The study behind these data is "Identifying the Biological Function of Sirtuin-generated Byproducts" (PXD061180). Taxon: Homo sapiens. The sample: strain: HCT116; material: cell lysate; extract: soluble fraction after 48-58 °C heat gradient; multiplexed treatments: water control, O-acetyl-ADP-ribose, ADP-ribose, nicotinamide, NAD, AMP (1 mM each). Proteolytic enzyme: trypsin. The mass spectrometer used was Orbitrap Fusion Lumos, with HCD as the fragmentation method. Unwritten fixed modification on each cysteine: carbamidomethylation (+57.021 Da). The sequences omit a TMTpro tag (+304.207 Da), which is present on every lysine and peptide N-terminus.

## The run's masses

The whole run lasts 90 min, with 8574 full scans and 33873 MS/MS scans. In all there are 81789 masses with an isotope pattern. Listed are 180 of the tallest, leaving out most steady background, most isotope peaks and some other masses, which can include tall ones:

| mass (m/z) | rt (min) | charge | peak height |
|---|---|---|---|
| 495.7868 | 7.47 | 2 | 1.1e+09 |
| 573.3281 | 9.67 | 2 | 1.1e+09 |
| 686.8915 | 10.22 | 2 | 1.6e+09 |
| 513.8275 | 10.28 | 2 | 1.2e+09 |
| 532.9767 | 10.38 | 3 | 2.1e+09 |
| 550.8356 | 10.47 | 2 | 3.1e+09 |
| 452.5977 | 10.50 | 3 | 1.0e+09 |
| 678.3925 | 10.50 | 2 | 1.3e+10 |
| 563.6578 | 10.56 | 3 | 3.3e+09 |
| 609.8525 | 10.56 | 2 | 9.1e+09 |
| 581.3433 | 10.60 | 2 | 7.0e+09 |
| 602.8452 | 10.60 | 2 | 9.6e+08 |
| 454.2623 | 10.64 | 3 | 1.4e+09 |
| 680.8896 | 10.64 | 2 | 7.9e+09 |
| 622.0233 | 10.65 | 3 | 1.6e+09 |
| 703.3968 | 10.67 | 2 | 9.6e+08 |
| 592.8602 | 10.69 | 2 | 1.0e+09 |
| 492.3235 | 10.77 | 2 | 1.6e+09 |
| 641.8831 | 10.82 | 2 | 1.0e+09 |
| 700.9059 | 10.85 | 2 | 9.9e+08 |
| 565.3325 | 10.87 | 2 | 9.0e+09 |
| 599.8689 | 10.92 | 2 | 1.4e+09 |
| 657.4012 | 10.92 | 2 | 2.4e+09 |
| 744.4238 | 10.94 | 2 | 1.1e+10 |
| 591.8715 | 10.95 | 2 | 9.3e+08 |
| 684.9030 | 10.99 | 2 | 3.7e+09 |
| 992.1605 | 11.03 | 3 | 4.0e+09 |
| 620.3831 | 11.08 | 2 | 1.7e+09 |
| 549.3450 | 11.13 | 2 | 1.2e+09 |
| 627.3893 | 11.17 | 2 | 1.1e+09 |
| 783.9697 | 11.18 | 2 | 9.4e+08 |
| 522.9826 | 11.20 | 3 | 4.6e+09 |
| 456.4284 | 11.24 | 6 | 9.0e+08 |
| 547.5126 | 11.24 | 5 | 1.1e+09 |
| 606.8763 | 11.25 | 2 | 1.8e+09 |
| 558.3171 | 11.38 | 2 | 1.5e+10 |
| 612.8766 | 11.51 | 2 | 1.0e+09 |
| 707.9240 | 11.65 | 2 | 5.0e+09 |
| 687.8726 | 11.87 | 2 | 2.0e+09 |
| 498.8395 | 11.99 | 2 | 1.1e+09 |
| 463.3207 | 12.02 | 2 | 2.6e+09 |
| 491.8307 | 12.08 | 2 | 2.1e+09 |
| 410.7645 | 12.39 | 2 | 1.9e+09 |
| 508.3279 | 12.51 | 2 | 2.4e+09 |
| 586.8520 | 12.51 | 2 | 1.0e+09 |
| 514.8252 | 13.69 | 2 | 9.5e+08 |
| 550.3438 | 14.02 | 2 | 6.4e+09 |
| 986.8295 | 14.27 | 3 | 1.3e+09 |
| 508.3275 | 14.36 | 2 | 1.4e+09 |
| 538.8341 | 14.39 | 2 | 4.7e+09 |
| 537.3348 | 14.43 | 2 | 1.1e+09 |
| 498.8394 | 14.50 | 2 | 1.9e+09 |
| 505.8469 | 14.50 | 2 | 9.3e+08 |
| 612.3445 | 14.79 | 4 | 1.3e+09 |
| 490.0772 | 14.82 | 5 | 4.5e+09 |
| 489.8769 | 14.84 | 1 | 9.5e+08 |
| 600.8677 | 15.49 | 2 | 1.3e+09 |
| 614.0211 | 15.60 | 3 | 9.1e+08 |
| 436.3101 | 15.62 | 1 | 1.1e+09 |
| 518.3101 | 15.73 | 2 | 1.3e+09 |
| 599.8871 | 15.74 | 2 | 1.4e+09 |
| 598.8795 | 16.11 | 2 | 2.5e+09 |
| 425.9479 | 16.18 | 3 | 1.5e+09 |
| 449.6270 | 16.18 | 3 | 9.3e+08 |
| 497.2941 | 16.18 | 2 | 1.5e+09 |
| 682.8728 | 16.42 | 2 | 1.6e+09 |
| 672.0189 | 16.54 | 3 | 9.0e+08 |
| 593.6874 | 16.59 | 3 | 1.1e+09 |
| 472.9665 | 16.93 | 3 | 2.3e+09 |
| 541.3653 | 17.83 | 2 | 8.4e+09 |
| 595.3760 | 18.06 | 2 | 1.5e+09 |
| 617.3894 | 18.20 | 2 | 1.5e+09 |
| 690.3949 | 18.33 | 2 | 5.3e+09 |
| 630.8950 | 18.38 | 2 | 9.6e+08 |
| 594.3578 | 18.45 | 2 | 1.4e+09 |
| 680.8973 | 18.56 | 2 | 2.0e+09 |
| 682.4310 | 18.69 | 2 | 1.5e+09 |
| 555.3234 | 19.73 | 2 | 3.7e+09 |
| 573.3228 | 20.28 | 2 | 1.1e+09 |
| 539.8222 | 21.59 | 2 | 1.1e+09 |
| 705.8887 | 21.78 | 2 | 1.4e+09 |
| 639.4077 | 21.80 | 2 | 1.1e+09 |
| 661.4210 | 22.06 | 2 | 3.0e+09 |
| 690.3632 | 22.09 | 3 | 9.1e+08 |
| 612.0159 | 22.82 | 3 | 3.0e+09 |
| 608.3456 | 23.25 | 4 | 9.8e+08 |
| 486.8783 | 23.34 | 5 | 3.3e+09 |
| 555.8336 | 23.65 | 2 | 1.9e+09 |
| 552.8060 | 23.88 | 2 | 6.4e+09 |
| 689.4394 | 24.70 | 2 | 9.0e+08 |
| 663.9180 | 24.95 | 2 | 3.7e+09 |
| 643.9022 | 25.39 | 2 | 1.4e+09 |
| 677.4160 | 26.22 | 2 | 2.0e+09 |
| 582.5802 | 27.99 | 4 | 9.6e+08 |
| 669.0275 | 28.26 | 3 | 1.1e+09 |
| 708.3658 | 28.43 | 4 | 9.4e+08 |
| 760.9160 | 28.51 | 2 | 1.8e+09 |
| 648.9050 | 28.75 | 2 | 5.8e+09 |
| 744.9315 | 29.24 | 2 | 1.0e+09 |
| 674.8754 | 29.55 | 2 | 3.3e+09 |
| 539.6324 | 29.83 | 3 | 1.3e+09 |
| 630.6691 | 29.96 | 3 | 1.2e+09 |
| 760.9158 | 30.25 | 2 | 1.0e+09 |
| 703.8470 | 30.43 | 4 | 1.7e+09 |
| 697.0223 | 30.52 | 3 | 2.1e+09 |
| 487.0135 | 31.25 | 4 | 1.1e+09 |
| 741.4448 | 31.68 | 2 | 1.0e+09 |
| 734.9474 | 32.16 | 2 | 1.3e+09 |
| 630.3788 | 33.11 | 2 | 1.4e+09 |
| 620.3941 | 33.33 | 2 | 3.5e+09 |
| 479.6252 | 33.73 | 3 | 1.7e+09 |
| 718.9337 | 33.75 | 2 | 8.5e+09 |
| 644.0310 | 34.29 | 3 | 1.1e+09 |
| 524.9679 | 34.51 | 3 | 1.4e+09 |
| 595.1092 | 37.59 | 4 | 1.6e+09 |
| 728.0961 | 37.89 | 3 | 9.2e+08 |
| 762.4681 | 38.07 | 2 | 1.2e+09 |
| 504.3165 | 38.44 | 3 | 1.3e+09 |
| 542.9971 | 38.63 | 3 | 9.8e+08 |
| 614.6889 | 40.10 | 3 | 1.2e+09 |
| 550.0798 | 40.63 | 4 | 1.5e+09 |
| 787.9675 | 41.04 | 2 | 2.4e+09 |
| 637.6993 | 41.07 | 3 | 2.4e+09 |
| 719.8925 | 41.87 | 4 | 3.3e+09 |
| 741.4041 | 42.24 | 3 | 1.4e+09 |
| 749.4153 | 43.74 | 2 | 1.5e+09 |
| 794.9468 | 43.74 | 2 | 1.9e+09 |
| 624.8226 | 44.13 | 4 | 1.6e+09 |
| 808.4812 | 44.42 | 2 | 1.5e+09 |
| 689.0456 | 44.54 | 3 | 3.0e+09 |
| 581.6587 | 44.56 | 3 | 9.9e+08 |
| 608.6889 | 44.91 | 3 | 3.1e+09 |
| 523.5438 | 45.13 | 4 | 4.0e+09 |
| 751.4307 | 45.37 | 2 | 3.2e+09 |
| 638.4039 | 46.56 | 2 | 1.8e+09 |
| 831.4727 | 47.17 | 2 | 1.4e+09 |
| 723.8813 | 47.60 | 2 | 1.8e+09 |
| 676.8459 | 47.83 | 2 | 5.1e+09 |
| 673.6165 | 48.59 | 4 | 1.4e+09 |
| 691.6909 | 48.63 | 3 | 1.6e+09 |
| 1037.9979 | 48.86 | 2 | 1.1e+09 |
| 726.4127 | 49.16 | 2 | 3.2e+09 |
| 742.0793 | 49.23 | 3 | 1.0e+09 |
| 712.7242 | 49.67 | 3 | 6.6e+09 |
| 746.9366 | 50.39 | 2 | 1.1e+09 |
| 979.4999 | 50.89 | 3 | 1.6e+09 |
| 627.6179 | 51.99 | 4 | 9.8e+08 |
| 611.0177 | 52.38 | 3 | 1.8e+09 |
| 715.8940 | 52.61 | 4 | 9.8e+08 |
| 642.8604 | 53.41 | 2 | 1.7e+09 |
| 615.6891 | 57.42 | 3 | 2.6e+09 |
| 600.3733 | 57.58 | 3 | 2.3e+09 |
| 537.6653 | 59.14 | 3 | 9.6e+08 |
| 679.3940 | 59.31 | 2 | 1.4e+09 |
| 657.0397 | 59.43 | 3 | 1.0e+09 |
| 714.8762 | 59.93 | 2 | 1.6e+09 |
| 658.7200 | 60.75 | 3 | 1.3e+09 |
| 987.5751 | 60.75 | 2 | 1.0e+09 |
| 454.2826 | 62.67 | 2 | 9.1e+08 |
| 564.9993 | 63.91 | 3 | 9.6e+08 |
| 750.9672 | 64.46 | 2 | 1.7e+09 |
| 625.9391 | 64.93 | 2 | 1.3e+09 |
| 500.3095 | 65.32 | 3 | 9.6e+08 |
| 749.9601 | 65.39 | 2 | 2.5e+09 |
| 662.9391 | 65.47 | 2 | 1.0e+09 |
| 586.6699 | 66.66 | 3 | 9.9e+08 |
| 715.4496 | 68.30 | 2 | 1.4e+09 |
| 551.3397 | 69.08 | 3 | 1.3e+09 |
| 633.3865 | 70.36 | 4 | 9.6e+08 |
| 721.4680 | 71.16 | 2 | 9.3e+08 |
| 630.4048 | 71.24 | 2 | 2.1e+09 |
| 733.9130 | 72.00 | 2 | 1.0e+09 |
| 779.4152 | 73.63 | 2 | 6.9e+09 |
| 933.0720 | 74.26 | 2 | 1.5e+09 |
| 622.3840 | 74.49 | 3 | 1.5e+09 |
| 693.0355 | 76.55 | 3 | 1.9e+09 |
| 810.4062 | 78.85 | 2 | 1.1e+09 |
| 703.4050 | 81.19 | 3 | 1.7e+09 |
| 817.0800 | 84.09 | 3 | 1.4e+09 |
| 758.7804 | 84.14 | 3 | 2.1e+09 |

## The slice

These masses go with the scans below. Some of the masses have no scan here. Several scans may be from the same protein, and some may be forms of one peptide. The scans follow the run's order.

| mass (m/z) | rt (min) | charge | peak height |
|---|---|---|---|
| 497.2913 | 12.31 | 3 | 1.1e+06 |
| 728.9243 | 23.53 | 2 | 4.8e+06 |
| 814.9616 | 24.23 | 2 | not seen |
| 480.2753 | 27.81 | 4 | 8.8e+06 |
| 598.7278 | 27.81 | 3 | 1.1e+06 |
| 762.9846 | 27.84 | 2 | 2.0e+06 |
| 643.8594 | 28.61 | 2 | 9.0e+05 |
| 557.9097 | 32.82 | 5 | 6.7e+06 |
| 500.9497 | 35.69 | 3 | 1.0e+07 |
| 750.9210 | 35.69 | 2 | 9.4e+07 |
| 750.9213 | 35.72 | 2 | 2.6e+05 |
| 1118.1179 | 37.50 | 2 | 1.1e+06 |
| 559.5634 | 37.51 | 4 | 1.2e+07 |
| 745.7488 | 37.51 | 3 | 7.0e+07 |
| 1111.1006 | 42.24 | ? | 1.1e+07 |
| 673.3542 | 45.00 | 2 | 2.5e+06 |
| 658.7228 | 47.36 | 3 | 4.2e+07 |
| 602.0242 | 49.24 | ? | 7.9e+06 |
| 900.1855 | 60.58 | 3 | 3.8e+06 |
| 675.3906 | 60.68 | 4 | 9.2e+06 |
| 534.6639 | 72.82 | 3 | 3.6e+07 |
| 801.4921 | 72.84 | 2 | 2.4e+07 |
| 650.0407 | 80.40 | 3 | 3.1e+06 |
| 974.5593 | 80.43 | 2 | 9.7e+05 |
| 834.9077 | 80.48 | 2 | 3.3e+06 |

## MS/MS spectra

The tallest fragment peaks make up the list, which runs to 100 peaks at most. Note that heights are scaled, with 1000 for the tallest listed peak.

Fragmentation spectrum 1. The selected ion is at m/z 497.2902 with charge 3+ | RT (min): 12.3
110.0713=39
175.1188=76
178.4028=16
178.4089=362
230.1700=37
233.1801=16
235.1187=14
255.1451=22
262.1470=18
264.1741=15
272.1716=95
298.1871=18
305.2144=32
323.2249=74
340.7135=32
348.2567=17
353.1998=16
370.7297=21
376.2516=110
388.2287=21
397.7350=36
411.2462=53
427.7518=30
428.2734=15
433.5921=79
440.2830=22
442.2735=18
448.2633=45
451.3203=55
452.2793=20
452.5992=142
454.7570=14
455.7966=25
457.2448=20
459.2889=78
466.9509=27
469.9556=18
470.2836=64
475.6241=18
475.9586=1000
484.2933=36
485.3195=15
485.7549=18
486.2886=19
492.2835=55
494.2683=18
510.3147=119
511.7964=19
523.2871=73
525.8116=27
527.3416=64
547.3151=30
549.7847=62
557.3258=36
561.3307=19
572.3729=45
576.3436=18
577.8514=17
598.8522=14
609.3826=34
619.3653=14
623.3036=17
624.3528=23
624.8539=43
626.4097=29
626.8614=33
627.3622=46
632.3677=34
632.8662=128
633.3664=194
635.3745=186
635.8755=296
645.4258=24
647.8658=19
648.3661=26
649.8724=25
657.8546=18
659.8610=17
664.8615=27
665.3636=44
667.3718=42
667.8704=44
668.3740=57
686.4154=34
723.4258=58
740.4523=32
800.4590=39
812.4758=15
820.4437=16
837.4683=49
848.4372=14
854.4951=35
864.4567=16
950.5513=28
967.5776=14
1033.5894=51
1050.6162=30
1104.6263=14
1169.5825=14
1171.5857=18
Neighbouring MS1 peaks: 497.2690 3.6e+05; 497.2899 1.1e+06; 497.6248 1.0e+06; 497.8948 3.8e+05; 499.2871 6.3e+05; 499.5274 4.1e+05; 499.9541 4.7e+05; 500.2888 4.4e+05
Peptide call: AM[+15.9949]LNNVVRPR
Confidence: 99%
Lower-ranked matches: n/a
Source protein: Protein HTATIP2 (HTATIP2, Q9BUP3)
Fragment annotation: prec-CH4SO+++ (475.96); y4-NH3 (510.31); b1 (376.25); y2 (272.17); b2-CH4SO (459.29); y1 (175.12); b2 (523.29); y4 (527.34); y6-NH3 (723.43); y3-NH3 (411.25); y7-NH3 (837.47); b3-CH4SO (572.37); b5-CH4SO (800.46); y8++ (484.29); y7 (854.50); y5-NH3 (609.38); b4-CH4SO (686.42); intact tag (305.21); y6 (740.45); y7++ (427.75); y9-CH4SO (1050.62); y5 (626.41); y8-NH3 (950.55); y2-NH3 (255.15); y6++ (370.73); a1 (348.26); b5 (864.46); y3 (428.27); y4++ (264.17); y8 (967.58)

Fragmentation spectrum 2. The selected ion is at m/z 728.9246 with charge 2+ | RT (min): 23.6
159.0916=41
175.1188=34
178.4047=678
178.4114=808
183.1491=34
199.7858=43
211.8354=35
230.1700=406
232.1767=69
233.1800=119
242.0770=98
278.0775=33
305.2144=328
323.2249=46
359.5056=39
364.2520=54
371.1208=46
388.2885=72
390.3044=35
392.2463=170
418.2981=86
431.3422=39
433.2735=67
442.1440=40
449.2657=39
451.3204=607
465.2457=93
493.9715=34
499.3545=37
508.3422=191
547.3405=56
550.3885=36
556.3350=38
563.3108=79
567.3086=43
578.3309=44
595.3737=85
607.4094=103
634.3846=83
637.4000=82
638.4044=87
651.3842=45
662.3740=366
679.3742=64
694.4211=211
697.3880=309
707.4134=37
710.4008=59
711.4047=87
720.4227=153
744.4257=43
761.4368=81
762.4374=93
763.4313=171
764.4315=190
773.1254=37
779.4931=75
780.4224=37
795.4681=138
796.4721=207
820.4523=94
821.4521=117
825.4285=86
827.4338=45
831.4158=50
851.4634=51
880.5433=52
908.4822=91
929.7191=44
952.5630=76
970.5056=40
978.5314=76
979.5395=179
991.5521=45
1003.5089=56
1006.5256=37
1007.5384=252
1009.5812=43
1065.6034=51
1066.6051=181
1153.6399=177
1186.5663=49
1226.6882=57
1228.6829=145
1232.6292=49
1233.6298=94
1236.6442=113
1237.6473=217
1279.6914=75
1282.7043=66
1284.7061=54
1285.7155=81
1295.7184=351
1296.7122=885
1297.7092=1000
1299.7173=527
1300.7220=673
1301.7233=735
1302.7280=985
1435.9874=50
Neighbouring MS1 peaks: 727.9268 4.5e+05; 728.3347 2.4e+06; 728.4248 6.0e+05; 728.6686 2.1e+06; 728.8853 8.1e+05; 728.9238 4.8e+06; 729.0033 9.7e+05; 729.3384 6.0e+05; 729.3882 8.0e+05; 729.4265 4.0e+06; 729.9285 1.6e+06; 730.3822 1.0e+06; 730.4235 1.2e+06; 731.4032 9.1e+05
Peptide call: SGGGVTGWK
Confidence: 90%
Lower-ranked matches: n/a
Source protein: Ras-related protein Rab-10 (RAB10, P61026)
Fragment annotation: y1 (451.32); b5 (662.37); intact tag (305.21); y3 (694.42); b6 (763.43); b1 (392.25); y4 (795.47); b7 (820.45); a5 (634.38); y2 (637.40); b4 (563.31); a8 (978.53); a1 (364.25); y8 (1065.60); y7-NH3 (991.55); W immonium (159.09); b2 (449.27); b8 (1006.53)

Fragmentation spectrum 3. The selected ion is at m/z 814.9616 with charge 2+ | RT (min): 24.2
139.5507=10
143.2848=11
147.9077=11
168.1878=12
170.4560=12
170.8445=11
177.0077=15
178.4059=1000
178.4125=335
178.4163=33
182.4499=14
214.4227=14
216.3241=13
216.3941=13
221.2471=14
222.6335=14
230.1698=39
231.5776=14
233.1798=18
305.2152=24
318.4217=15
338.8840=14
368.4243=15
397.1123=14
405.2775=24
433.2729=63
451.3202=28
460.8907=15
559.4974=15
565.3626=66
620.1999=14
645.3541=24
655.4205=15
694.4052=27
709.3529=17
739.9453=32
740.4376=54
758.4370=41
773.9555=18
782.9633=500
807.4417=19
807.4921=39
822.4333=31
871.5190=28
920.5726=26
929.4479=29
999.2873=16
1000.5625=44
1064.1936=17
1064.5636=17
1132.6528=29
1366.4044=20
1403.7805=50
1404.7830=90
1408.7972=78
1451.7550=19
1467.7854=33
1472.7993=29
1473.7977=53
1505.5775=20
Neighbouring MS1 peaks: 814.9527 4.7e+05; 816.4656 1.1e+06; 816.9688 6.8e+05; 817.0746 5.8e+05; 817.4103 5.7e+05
Peptide call: QM[+15.9949]ELLENK
Confidence: 90%
Lower-ranked matches: n/a
Source protein: Protein HTATIP2 (HTATIP2, Q9BUP3)
Fragment annotation: prec-CH4SO++ (782.96); y2 (565.36); b1 (433.27); b6-CH4SO (1000.56); b4-CH4SO (758.44); y4 (807.49); b4 (822.43); y7-CH4SO (1132.65); y1 (451.32); b5-CH4SO (871.52); y3 (694.41); y5 (920.57); intact tag (305.22); a1 (405.28); b3-CH4SO (645.35); b6 (1064.56); b3 (709.35)

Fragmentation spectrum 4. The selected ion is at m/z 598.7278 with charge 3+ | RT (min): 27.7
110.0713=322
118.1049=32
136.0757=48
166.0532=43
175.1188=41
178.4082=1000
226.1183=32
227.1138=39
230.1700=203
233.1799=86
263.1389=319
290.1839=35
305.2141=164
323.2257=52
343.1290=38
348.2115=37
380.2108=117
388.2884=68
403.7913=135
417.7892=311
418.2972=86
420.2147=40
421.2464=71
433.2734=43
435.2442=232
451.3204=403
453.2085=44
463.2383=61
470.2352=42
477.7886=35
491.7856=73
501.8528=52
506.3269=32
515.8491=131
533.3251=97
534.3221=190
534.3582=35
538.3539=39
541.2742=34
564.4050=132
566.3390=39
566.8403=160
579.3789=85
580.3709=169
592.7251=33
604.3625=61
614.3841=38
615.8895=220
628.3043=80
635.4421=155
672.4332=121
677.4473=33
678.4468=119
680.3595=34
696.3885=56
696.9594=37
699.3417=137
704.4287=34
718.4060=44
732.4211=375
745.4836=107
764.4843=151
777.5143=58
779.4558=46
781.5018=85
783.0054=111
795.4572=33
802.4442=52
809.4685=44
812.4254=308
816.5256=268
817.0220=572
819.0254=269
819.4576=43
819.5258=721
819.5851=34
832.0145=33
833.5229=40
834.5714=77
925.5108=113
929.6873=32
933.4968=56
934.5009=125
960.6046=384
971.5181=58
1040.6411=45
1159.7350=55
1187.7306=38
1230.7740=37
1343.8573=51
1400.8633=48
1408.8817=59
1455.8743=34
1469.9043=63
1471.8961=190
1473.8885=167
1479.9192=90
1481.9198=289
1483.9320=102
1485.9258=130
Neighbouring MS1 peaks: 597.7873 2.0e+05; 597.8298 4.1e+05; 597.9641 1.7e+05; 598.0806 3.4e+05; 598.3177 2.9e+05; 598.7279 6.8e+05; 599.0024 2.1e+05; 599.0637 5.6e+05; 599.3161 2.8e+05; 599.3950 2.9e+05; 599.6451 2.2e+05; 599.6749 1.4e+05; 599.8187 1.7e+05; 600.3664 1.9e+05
Peptide call: PKPVEAIK
Confidence: 99%
Lower-ranked matches: n/a
Source protein: Cysteine and histidine-rich domain-containing protein 1 (CHORDC1, Q9UHD1)
Fragment annotation: y1 (451.32); y6 (960.60); b2++ (417.79); b6++ (615.89); b5++ (580.37); intact tag (305.21); y3 (635.44); y4 (764.48); y2 (564.41); b4++ (515.85); b7++ (672.43); b2 (834.57); b5 (1159.74); b7 (1343.86); b6 (1230.77); y7++ (696.96); prec-H2O+++ (592.73)

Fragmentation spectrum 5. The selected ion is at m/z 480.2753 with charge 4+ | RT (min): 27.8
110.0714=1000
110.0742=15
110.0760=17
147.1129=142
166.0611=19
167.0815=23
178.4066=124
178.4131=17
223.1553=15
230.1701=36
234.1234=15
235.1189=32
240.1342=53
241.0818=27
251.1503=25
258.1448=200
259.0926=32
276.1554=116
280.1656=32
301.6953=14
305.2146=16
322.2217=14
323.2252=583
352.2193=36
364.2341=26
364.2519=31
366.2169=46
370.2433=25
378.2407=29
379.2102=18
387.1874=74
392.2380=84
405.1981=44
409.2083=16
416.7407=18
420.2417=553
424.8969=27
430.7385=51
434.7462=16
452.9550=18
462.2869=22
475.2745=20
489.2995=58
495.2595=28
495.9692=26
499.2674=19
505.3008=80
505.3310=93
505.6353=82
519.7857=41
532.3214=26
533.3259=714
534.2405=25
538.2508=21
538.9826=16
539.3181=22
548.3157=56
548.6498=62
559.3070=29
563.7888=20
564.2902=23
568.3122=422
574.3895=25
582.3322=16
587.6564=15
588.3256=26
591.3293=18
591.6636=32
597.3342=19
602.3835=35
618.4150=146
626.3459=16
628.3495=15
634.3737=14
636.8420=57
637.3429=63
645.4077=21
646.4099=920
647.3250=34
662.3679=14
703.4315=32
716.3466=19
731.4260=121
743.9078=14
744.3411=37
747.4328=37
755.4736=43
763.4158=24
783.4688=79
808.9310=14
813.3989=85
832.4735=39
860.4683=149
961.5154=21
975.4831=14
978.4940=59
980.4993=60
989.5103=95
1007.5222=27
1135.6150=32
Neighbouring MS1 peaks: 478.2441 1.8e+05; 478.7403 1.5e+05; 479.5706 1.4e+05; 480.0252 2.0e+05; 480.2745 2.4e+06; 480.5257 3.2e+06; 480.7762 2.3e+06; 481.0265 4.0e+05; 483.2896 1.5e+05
Peptide call: DLLHPSLEEEK
Confidence: 85%
Lower-ranked matches: n/a
Source protein: Ribosomal protein eS27-like (RPS27L, Q71UM5)
Fragment annotation: H immonium (110.07); b3 (646.41); b2 (533.33); b1 (420.24); y7++ (568.31); a3 (618.42); a2 (505.33); b4++ (392.24); b4 (783.47); y8++ isotope (637.34); y8++ (636.84); a4 (755.47); y6++ (519.79); EE internal (259.09); y7 (1135.62); HP internal (235.12); y7-H2O++ (559.31); EE-H2O internal (241.08); y8+++ (424.90); LLH internal (364.23); LH internal (251.15); b6-H2O++ (475.27); intact tag (305.21); LH-CO internal (223.16)

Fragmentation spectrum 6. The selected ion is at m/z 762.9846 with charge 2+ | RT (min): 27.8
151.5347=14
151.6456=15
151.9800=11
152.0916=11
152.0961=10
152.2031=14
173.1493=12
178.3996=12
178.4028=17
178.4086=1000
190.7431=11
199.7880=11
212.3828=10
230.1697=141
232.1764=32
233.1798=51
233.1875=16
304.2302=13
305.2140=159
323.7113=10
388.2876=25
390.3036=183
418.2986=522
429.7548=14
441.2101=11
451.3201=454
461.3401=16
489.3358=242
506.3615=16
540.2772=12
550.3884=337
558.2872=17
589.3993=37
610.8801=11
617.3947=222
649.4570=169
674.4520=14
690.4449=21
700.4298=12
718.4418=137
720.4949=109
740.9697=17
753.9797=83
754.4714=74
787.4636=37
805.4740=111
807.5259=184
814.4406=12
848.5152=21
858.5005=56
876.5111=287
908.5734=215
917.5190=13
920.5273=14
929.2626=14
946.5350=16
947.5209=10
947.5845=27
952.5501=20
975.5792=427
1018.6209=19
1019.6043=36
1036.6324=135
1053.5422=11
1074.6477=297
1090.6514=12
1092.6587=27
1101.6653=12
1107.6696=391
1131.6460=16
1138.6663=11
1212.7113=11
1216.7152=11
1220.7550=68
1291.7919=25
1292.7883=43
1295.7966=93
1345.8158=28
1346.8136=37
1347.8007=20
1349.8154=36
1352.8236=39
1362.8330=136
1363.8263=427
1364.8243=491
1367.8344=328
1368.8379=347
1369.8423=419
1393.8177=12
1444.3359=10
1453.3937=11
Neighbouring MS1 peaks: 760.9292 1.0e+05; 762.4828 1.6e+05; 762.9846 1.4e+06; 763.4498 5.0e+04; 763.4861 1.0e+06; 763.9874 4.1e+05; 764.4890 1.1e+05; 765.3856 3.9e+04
Peptide call: IAQTSAVVK
Confidence: 99%
Lower-ranked matches: n/a
Source protein: Protein MIX23 (MIX23, Q4VC31)
Fragment annotation: b1 (418.30); y1 (451.32); b7 (975.58); y8 (1107.67); y2 (550.39); b8 (1074.65); b6 (876.51); b2 (489.34); b3 (617.39); y6 (908.57); y5 (807.53); a1 (390.30); y3 (649.46); intact tag (305.21); b4 (718.44); y7 (1036.63); b5 (805.47); y4 (720.49); prec-H2O++ (753.98); prec-NH3++ (754.47); b6-H2O (858.50); a3 (589.40); b5-H2O (787.46); y7-NH3 (1019.60); a7 (947.58); a4 (690.44); a6 (848.52); y7-H2O (1018.62); a2 (461.34); y8-NH3 (1090.65); b4-H2O (700.43)

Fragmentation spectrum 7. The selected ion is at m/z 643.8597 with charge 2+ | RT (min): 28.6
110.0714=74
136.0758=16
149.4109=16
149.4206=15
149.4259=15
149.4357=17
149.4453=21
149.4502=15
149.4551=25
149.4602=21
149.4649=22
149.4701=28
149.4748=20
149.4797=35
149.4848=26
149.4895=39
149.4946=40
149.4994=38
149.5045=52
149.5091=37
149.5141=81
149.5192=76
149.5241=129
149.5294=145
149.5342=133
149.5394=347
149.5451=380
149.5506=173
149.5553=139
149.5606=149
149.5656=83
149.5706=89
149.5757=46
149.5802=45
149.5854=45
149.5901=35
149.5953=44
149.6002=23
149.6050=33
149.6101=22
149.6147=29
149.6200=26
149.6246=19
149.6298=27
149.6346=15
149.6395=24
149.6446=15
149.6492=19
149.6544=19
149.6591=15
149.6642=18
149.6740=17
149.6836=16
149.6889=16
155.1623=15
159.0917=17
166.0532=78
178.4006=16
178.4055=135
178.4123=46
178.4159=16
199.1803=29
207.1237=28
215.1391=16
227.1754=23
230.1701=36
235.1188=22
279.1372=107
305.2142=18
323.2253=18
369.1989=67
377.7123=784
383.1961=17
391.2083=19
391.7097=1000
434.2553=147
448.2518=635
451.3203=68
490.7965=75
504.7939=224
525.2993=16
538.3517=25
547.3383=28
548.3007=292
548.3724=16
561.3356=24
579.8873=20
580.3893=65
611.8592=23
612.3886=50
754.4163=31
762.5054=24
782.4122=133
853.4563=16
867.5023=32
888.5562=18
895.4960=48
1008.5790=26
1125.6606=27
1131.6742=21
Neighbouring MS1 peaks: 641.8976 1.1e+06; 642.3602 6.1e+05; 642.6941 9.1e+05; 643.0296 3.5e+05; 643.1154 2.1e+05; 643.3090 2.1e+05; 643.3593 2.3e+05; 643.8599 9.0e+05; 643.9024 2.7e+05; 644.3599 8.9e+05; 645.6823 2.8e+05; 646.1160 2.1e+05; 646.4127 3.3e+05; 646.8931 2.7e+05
Peptide call: ENPHLIIM[+15.9949]
Confidence: 95%
Lower-ranked matches: n/a
Source protein: Oncostatin-M-specific receptor subunit beta (OSMR, Q99650)
Fragment annotation: b4++ (391.71); b5++ (448.25); b2 (548.30); b6++ (504.79); b1 (434.26); b4 (782.41); y2 (279.14); y1 (166.05); H immonium (110.07); b5 (895.50); a5 (867.50); a4 (754.42); b6 (1008.58); b7++ (561.34); prec-CH4SO++ (611.86); intact tag (305.21); b4-NH3++ (383.20); y2-CH4SO (215.14); y7 (853.46)

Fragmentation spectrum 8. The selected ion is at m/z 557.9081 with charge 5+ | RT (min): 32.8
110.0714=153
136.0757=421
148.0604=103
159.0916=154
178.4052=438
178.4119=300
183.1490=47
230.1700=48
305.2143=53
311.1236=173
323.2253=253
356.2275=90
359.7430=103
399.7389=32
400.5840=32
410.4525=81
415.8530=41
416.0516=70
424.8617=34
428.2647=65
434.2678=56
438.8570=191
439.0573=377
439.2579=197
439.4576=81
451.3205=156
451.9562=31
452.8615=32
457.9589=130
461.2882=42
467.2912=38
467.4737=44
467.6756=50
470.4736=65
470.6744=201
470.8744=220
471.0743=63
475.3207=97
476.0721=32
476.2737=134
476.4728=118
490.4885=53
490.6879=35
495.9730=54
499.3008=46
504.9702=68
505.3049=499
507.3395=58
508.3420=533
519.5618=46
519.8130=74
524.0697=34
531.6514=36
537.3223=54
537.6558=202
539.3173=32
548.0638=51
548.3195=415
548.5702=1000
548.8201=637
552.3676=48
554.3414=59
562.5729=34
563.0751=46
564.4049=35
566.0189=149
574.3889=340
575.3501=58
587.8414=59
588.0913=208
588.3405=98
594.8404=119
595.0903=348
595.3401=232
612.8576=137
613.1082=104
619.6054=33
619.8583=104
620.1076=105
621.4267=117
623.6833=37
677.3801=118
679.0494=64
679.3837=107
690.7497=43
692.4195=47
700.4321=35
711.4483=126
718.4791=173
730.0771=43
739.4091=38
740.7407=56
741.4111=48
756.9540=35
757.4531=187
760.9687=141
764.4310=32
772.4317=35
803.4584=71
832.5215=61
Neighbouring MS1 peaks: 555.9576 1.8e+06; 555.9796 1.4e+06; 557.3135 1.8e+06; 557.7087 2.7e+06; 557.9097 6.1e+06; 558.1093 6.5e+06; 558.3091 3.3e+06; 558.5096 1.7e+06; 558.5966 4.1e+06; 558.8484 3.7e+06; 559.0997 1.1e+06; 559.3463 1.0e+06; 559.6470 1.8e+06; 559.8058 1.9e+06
Peptide call: unidentified

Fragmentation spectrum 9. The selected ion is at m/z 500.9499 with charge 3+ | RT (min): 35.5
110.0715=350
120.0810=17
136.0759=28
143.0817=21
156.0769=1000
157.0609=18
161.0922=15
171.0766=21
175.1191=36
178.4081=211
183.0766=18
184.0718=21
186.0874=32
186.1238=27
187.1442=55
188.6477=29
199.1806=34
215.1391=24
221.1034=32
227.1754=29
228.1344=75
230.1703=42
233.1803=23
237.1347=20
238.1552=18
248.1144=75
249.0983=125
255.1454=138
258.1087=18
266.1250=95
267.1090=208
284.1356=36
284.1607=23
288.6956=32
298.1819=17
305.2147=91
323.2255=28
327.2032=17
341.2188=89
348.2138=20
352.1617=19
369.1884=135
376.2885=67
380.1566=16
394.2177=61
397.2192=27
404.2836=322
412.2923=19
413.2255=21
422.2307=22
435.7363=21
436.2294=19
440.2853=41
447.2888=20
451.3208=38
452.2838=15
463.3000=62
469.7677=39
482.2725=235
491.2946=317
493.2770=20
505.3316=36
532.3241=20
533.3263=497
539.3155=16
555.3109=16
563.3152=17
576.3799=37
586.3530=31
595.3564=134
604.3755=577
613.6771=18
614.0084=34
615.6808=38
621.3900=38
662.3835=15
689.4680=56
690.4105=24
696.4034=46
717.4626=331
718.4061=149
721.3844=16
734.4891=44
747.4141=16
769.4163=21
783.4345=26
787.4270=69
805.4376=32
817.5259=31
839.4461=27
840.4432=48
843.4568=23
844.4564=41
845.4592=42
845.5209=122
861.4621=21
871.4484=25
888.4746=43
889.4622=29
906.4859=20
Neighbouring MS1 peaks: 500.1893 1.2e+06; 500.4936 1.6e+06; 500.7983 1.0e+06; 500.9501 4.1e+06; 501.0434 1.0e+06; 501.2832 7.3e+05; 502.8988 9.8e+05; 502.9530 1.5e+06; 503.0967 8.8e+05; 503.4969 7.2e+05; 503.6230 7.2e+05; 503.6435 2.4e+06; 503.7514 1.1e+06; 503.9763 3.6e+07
Peptide call: VEANSTLLNVH
Confidence: 99%
Lower-ranked matches: n/a
Source protein: Cysteine and histidine-rich domain-containing protein 1 (CHORDC1, Q9UHD1)
Fragment annotation: y1 (156.08); b2 (533.33); H immonium (110.07); b1 (404.28); y4 (482.27); b4 (718.41); y2 (255.15); y3 (369.19); y5 (595.36); intact tag (305.21); LLN internal (341.22); LN internal (228.13); b5-H2O (787.43); a1 (376.29); TL-CO internal (187.14); y6 (696.40); b6-H2O (888.47); LLNV internal (440.29); a2 (505.33); LL-CO internal (199.18); b5 (805.44); AN internal (186.09); b3-H2O (586.35); b6-NH3 (889.46); LL internal (227.18); y7 (783.43); TL internal (215.14); a4 (690.41); b6 (906.49); y2-H2O (237.13); y3-NH3 (352.16); LNV internal (327.20); y5++ (298.18)

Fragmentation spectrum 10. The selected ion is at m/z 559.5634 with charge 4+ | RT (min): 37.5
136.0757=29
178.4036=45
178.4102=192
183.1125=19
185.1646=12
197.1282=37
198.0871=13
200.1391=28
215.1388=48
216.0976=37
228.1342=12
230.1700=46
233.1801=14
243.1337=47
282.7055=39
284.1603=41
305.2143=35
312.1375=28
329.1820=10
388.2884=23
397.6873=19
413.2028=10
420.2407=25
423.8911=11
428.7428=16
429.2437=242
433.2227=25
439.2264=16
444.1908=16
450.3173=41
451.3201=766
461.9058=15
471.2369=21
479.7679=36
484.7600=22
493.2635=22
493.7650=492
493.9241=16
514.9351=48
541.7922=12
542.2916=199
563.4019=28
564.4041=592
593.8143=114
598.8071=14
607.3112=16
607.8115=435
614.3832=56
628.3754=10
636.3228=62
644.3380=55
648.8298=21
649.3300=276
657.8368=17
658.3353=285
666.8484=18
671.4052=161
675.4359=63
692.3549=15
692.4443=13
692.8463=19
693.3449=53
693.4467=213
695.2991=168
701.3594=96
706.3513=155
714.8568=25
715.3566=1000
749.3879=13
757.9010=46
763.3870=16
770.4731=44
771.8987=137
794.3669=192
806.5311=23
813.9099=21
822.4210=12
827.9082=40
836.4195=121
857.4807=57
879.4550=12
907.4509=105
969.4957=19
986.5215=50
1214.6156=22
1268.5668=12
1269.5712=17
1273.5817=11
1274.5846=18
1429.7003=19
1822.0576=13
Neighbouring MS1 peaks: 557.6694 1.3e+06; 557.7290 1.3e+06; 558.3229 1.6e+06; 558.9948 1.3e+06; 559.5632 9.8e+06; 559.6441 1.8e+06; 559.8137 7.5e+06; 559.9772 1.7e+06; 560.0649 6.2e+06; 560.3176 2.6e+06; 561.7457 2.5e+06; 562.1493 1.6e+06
Peptide call: RPSPDEPMTNLELK
Confidence: 99%
Lower-ranked matches: n/a
Source protein: Cysteine and histidine-rich domain-containing protein 1 (CHORDC1, Q9UHD1)
Fragment annotation: b10++ (715.36); y1 (451.32); y2 (564.40); b6++ (493.77); b8++ (607.81); b9++ (658.34); b9-H2O++ (649.33); b5++ (429.24); y3 (693.45); b7++ (542.29); b10-H2O++ (706.35); b11++ (771.90); b12++ (836.42); y3-H2O (675.44); b5 (857.48); b6 (986.52); LE-CO internal (215.14); LE internal (243.13); b12-NH3++ (827.91); y2++ (282.71); TN internal (216.10); intact tag (305.21); NL-CO internal (200.14); b5-H2O++ (420.24); y4 (806.53); b8 (1214.62); b6-H2O++ (484.76); b6-NH3 (969.50); b10 (1429.70); b11-NH3++ (763.39); PMTN internal (444.19); b8-H2O++ (598.81); TN-H2O internal (198.09); y13-NH3++ (879.46); NL internal (228.13); TNL internal (329.18); b3-NH3 (628.38)
Likely co-fragmented peptide: DCDVLVGYK (3+), giving y2 (614.38); y3 (671.41); b3 (695.30); y4 (770.47); b4 (794.37); b5 (907.45)

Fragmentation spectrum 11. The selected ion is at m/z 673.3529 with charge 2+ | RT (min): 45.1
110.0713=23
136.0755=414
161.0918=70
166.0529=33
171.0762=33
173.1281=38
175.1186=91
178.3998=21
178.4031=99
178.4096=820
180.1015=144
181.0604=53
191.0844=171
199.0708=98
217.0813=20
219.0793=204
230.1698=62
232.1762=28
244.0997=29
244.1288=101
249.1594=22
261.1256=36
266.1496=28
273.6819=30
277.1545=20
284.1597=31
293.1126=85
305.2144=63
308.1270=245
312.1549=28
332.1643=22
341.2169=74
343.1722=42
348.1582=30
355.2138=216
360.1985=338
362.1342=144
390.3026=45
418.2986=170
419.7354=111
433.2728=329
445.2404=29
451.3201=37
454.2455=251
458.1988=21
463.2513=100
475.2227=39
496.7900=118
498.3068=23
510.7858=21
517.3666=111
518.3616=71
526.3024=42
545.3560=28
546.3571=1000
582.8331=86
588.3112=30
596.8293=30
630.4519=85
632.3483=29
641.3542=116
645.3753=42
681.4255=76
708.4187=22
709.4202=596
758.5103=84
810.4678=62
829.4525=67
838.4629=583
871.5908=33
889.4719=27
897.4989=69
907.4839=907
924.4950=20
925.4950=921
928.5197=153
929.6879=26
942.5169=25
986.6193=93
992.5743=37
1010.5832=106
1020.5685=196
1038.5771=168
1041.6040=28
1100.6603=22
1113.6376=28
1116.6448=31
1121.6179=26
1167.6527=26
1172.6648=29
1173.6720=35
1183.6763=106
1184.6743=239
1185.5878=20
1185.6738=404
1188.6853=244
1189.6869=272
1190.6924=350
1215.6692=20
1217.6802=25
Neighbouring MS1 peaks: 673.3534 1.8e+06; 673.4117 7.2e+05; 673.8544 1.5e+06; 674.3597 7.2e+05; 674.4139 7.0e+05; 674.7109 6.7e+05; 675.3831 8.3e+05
Peptide call: QLYESLM[+15.9949]AA
Confidence: 99%
Lower-ranked matches: n/a
Source protein: Protein MIX23 (MIX23, Q4VC31)
Fragment annotation: b2 (546.36); b5 (925.50); b5-H2O (907.48); b3 (709.42); b4 (838.46); Y immonium (136.08); b1 (433.27); y3 (308.13); M[+15.9949]A internal (219.08); b6-H2O (1020.57); M[+15.9949]A-CO internal (191.08); b6 (1038.58); prec-CH4SO++ (641.35); a6 (1010.58); y3-CH4SO (244.13); ES-H2O internal (199.07); YE internal (293.11); a3 (681.43); a2 (518.36); y2 (161.09); a5 (897.50); intact tag (305.21); a4 (810.47); LM[+15.9949] internal (261.13); SLM[+15.9949] internal (348.16); b7-CH4SO (1121.62); LY-CO internal (249.16); LM[+15.9949]A internal (332.16); LY internal (277.15); ES internal (217.08)

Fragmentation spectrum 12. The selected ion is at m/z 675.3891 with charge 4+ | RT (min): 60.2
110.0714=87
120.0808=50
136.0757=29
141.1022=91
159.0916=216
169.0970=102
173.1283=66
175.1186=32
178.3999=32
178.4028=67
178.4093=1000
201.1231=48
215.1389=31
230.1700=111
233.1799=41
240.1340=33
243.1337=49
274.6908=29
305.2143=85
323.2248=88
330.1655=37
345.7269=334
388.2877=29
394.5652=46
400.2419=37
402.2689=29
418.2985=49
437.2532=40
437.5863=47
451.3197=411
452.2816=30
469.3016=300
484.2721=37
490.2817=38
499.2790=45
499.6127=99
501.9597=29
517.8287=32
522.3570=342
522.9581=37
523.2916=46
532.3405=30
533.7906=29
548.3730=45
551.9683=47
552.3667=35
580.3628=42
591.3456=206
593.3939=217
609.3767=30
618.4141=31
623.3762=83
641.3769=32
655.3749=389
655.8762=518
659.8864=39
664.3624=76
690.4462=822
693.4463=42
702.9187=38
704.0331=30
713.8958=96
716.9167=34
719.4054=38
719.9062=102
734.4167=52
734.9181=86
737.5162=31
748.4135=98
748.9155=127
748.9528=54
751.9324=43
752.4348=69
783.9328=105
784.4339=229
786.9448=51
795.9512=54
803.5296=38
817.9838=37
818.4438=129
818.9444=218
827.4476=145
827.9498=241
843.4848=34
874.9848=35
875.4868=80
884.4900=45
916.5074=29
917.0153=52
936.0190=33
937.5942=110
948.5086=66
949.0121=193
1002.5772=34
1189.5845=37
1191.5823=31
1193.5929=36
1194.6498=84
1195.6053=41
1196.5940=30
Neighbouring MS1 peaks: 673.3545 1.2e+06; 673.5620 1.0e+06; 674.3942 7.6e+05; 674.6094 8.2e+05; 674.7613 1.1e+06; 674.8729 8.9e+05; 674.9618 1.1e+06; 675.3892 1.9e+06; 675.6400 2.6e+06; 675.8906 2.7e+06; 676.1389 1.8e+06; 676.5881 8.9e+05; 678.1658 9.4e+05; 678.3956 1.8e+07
Peptide call: KAEPM[+15.9949]QWASLELPAAK
Confidence: 99%
Lower-ranked matches: n/a
Source protein: Cysteine and histidine-rich domain-containing protein 1 (CHORDC1, Q9UHD1)
Fragment annotation: y4 (690.45); b6++ isotope (655.88); y1 (451.32); b6++ (655.37); y2 (522.36); y4++ (345.73); b3++ (469.30); b9++ isotope (827.95); b9-H2O++ isotope (818.94); y3 (593.39); W immonium (159.09); b5++ (591.35); b9++ (827.45); b9-H2O++ (818.44); b7++ isotope (748.92); b3 (937.59); b8++ (783.93); PA internal (169.10); b7++ (748.41); PA-CO internal (141.10); intact tag (305.21); SL-CO internal (173.13); b11++ (948.51); LE internal (243.13); SL internal (201.12); y5 (803.53); SLE internal (330.17); b10-H2O++ (874.98); PAA internal (240.13); b4++ (517.83); LE-CO internal (215.14); b1 (737.52); y5++ (402.27)

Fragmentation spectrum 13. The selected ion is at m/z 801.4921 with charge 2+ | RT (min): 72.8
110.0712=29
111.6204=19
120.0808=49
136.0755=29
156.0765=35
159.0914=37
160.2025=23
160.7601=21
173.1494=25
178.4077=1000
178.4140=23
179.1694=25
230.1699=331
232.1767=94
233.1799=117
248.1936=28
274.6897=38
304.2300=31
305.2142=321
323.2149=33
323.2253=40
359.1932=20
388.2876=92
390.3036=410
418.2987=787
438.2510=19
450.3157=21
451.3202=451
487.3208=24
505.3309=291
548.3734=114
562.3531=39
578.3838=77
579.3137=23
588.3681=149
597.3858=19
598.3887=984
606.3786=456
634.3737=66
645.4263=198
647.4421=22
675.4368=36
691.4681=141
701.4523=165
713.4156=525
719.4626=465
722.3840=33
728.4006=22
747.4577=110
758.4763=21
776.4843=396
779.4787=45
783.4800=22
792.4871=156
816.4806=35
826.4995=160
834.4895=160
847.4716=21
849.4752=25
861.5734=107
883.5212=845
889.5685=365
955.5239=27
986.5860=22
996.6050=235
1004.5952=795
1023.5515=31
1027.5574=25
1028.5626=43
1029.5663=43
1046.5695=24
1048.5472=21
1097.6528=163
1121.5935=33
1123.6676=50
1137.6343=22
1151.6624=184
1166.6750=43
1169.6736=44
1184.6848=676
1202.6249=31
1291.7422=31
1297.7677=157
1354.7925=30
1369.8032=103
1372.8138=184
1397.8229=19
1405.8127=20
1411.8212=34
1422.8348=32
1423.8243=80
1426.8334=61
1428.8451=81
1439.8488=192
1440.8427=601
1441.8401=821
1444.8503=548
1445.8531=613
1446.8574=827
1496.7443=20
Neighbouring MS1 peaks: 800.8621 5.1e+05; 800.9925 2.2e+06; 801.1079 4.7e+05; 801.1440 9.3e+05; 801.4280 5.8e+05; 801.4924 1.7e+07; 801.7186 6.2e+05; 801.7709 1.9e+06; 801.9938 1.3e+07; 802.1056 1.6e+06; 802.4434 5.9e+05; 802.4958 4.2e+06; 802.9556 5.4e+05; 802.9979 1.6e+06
Peptide call: ISTIGIDFK
Confidence: 99%
Lower-ranked matches: n/a
Source protein: Ras-related protein Rab-10 (RAB10, P61026) (or a close relative)
Fragment annotation: y2 (598.39); y5 (883.52); b7 (1004.60); b1 (418.30); y8 (1184.68); y3 (713.42); b4 (719.46); b3 (606.38); y1 (451.32); a1 (390.30); b5 (776.48); b6 (889.57); intact tag (305.21); b2 (505.33); y6 (996.61); b8 (1151.66); b4-H2O (701.45); y7 (1097.65); y4 (826.50); prec-H2O++ (792.49); b3-H2O (588.37); a4 (691.47); a6 (861.57); a3 (578.38); a8 (1123.67); F immonium (120.08); y8-H2O (1166.68); b2-H2O (487.32); b7-H2O (986.59); b5-H2O (758.48); STIG internal (359.19)

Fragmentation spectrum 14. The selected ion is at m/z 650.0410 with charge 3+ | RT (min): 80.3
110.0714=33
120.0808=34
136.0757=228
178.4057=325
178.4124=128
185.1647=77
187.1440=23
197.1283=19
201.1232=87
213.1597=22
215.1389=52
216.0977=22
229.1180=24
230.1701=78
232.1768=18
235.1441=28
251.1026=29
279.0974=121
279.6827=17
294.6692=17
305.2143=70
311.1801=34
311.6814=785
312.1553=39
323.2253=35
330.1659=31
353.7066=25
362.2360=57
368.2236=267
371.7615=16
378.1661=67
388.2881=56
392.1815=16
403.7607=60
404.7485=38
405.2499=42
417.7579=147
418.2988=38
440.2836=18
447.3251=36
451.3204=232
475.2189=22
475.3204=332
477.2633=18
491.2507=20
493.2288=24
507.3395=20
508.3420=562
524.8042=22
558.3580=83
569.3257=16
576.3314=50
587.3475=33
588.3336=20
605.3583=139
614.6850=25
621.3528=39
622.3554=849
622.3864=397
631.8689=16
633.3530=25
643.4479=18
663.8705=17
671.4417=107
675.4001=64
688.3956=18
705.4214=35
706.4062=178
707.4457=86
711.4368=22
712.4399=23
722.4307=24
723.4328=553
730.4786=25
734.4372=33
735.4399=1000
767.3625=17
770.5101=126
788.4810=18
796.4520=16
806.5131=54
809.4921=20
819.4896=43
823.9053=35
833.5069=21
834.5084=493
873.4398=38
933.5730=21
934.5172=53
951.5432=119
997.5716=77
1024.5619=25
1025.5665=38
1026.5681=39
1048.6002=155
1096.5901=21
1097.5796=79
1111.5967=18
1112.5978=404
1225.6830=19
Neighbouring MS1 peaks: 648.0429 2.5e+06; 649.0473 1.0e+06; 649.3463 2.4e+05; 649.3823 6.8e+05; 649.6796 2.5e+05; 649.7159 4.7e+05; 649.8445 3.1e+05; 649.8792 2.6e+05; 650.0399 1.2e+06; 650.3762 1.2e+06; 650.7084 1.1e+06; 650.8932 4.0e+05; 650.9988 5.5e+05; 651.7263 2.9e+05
Peptide call: GIM[+15.9949]LVYDITNGK
Confidence: 99%
Lower-ranked matches: n/a
Source protein: Ras-related protein Rab-10 (RAB10, P61026)
Fragment annotation: b4 (735.44); b3 (622.36); y2 (508.34); y4 (723.43); b5 (834.51); b7 (1112.60); y3 (622.39); b2 (475.32); y1 (451.32); Y immonium (136.08); y4-NH3 (706.41); b7-CH4SO (1048.60); y3-NH3 (605.36); b5-CH4SO (770.51); YD internal (279.10); y6 (951.54); b4-CH4SO (671.44); DI-CO internal (201.12); a4 (707.45); b3-CH4SO (558.36); y7-NH3 (1097.58); b6 (997.57); LV-CO internal (185.16); intact tag (305.21); VYD internal (378.17); b1 (362.24); a5 (806.51); y6-NH3 (934.52); IT internal (215.14); y5-NH3 (819.49); DIT-H2O internal (312.16); a2 (447.33); y4-H2O (705.42); DIT internal (330.17); YD-CO internal (251.10); y4-NH3++ (353.71); DI internal (229.12); YDIT internal (493.23); IT-CO internal (187.14); TN internal (216.10); LV internal (213.16); y7-H2O (1096.59); b6-CH4SO (933.57); LVYD internal (491.25); IT-H2O internal (197.13); b8 (1225.68); YDI internal (392.18)

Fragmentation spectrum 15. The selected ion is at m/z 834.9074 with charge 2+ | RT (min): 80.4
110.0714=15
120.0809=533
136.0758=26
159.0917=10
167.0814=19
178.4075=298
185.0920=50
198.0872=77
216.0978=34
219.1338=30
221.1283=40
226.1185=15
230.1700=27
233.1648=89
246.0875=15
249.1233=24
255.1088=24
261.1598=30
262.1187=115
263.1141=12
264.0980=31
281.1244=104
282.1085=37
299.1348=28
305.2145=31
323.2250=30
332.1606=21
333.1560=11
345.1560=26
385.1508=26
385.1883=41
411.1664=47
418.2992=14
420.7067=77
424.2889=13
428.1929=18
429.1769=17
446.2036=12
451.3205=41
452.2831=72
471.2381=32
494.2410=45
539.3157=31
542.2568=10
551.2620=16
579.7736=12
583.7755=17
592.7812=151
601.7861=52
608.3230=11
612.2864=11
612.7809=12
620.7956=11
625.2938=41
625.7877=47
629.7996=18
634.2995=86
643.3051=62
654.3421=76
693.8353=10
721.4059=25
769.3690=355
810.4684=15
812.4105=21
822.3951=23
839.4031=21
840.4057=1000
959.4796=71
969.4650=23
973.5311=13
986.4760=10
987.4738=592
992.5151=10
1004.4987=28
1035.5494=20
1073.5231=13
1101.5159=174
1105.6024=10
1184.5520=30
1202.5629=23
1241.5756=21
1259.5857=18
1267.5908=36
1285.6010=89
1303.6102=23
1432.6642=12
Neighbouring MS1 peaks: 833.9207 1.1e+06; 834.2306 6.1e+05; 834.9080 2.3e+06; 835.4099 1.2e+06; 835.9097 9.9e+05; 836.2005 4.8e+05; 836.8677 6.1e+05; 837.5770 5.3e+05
Peptide call: FSDDAFNTTFIS
Confidence: 99%
Lower-ranked matches: n/a
Source protein: Ras-related protein Rab-10 (RAB10, P61026)
Fragment annotation: b5 (840.41); b6 (987.47); F immonium (120.08); b4 (769.37); b7 (1101.52); FN internal (262.12); b9-H2O (1285.60); FI-CO internal (233.16); NT-H2O internal (198.09); b3 (654.34); b1 (452.28); a6 (959.48); TF-CO internal (221.13); NT internal (216.10); b2 (539.32); intact tag (305.21); b8-H2O (1184.55); y2 (219.13); FI internal (261.16); TF internal (249.12); b8 (1202.56); b9 (1303.61); b6-H2O (969.47); b5-H2O (822.40); a5 (812.41); a7 (1073.52); a1 (424.29); b10-H2O (1432.66); AFN internal (333.16)

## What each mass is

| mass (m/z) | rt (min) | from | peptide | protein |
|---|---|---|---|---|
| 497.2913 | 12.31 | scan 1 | AM[+15.9949]LNNVVRPR | HTATIP2 |
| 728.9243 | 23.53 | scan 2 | SGGGVTGWK | RAB10 |
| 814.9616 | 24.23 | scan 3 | QM[+15.9949]ELLENK | HTATIP2 |
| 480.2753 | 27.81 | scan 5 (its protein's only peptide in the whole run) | DLLHPSLEEEK | RPS27L (rests on one peptide) |
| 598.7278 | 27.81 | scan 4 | PKPVEAIK | CHORDC1 |
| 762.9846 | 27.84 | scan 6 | IAQTSAVVK | MIX23 |
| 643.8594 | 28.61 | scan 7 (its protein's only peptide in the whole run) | ENPHLIIM[+15.9949] | OSMR (rests on one peptide) |
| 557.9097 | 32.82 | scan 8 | unknown | - |
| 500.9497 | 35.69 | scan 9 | VEANSTLLNVH | CHORDC1 |
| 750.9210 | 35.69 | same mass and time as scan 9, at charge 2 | VEANSTLLNVH | CHORDC1 |
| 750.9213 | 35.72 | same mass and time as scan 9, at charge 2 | VEANSTLLNVH | CHORDC1 |
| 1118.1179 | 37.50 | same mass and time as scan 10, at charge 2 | RPSPDEPMTNLELK | CHORDC1 |
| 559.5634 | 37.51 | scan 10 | RPSPDEPMTNLELK | CHORDC1 |
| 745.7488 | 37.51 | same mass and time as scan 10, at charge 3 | RPSPDEPMTNLELK | CHORDC1 |
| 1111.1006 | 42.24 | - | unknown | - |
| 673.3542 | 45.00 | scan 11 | QLYESLM[+15.9949]AA | MIX23 |
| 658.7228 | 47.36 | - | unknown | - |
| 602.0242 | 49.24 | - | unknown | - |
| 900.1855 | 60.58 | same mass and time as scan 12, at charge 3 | KAEPM[+15.9949]QWASLELPAAK | CHORDC1 |
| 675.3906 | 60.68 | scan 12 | KAEPM[+15.9949]QWASLELPAAK | CHORDC1 |
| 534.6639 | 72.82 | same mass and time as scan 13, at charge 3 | ISTIGIDFK | RAB10 (or a close relative) |
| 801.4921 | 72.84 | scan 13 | ISTIGIDFK | RAB10 (or a close relative) |
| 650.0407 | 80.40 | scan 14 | GIM[+15.9949]LVYDITNGK | RAB10 |
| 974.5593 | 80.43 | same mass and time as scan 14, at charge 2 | GIM[+15.9949]LVYDITNGK | RAB10 |
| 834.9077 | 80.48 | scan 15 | FSDDAFNTTFIS | RAB10 |

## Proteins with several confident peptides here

- Scans 1 and 3: 2 peptides of Protein HTATIP2 (HTATIP2, Q9BUP3). These scans cover residues 209-218 and 221-228 of its 242 residues.
- Scans 2, 13, 14 and 15: 4 peptides of Ras-related protein Rab-10 (RAB10, P61026). These scans cover residues 29-47, 84-95 and 188-196 of its 200 residues. 1 of the peptides could also come from a close relative.
- Scans 4, 9, 10 and 12: 4 peptides of Cysteine and histidine-rich domain-containing protein 1 (CHORDC1, Q9UHD1). These scans cover residues 100-121, 257-267 and 306-321 of its 332 residues.
- Scans 6 and 11: 2 peptides of Protein MIX23 (MIX23, Q4VC31). These scans cover residues 55-63 and 75-83 of its 144 residues.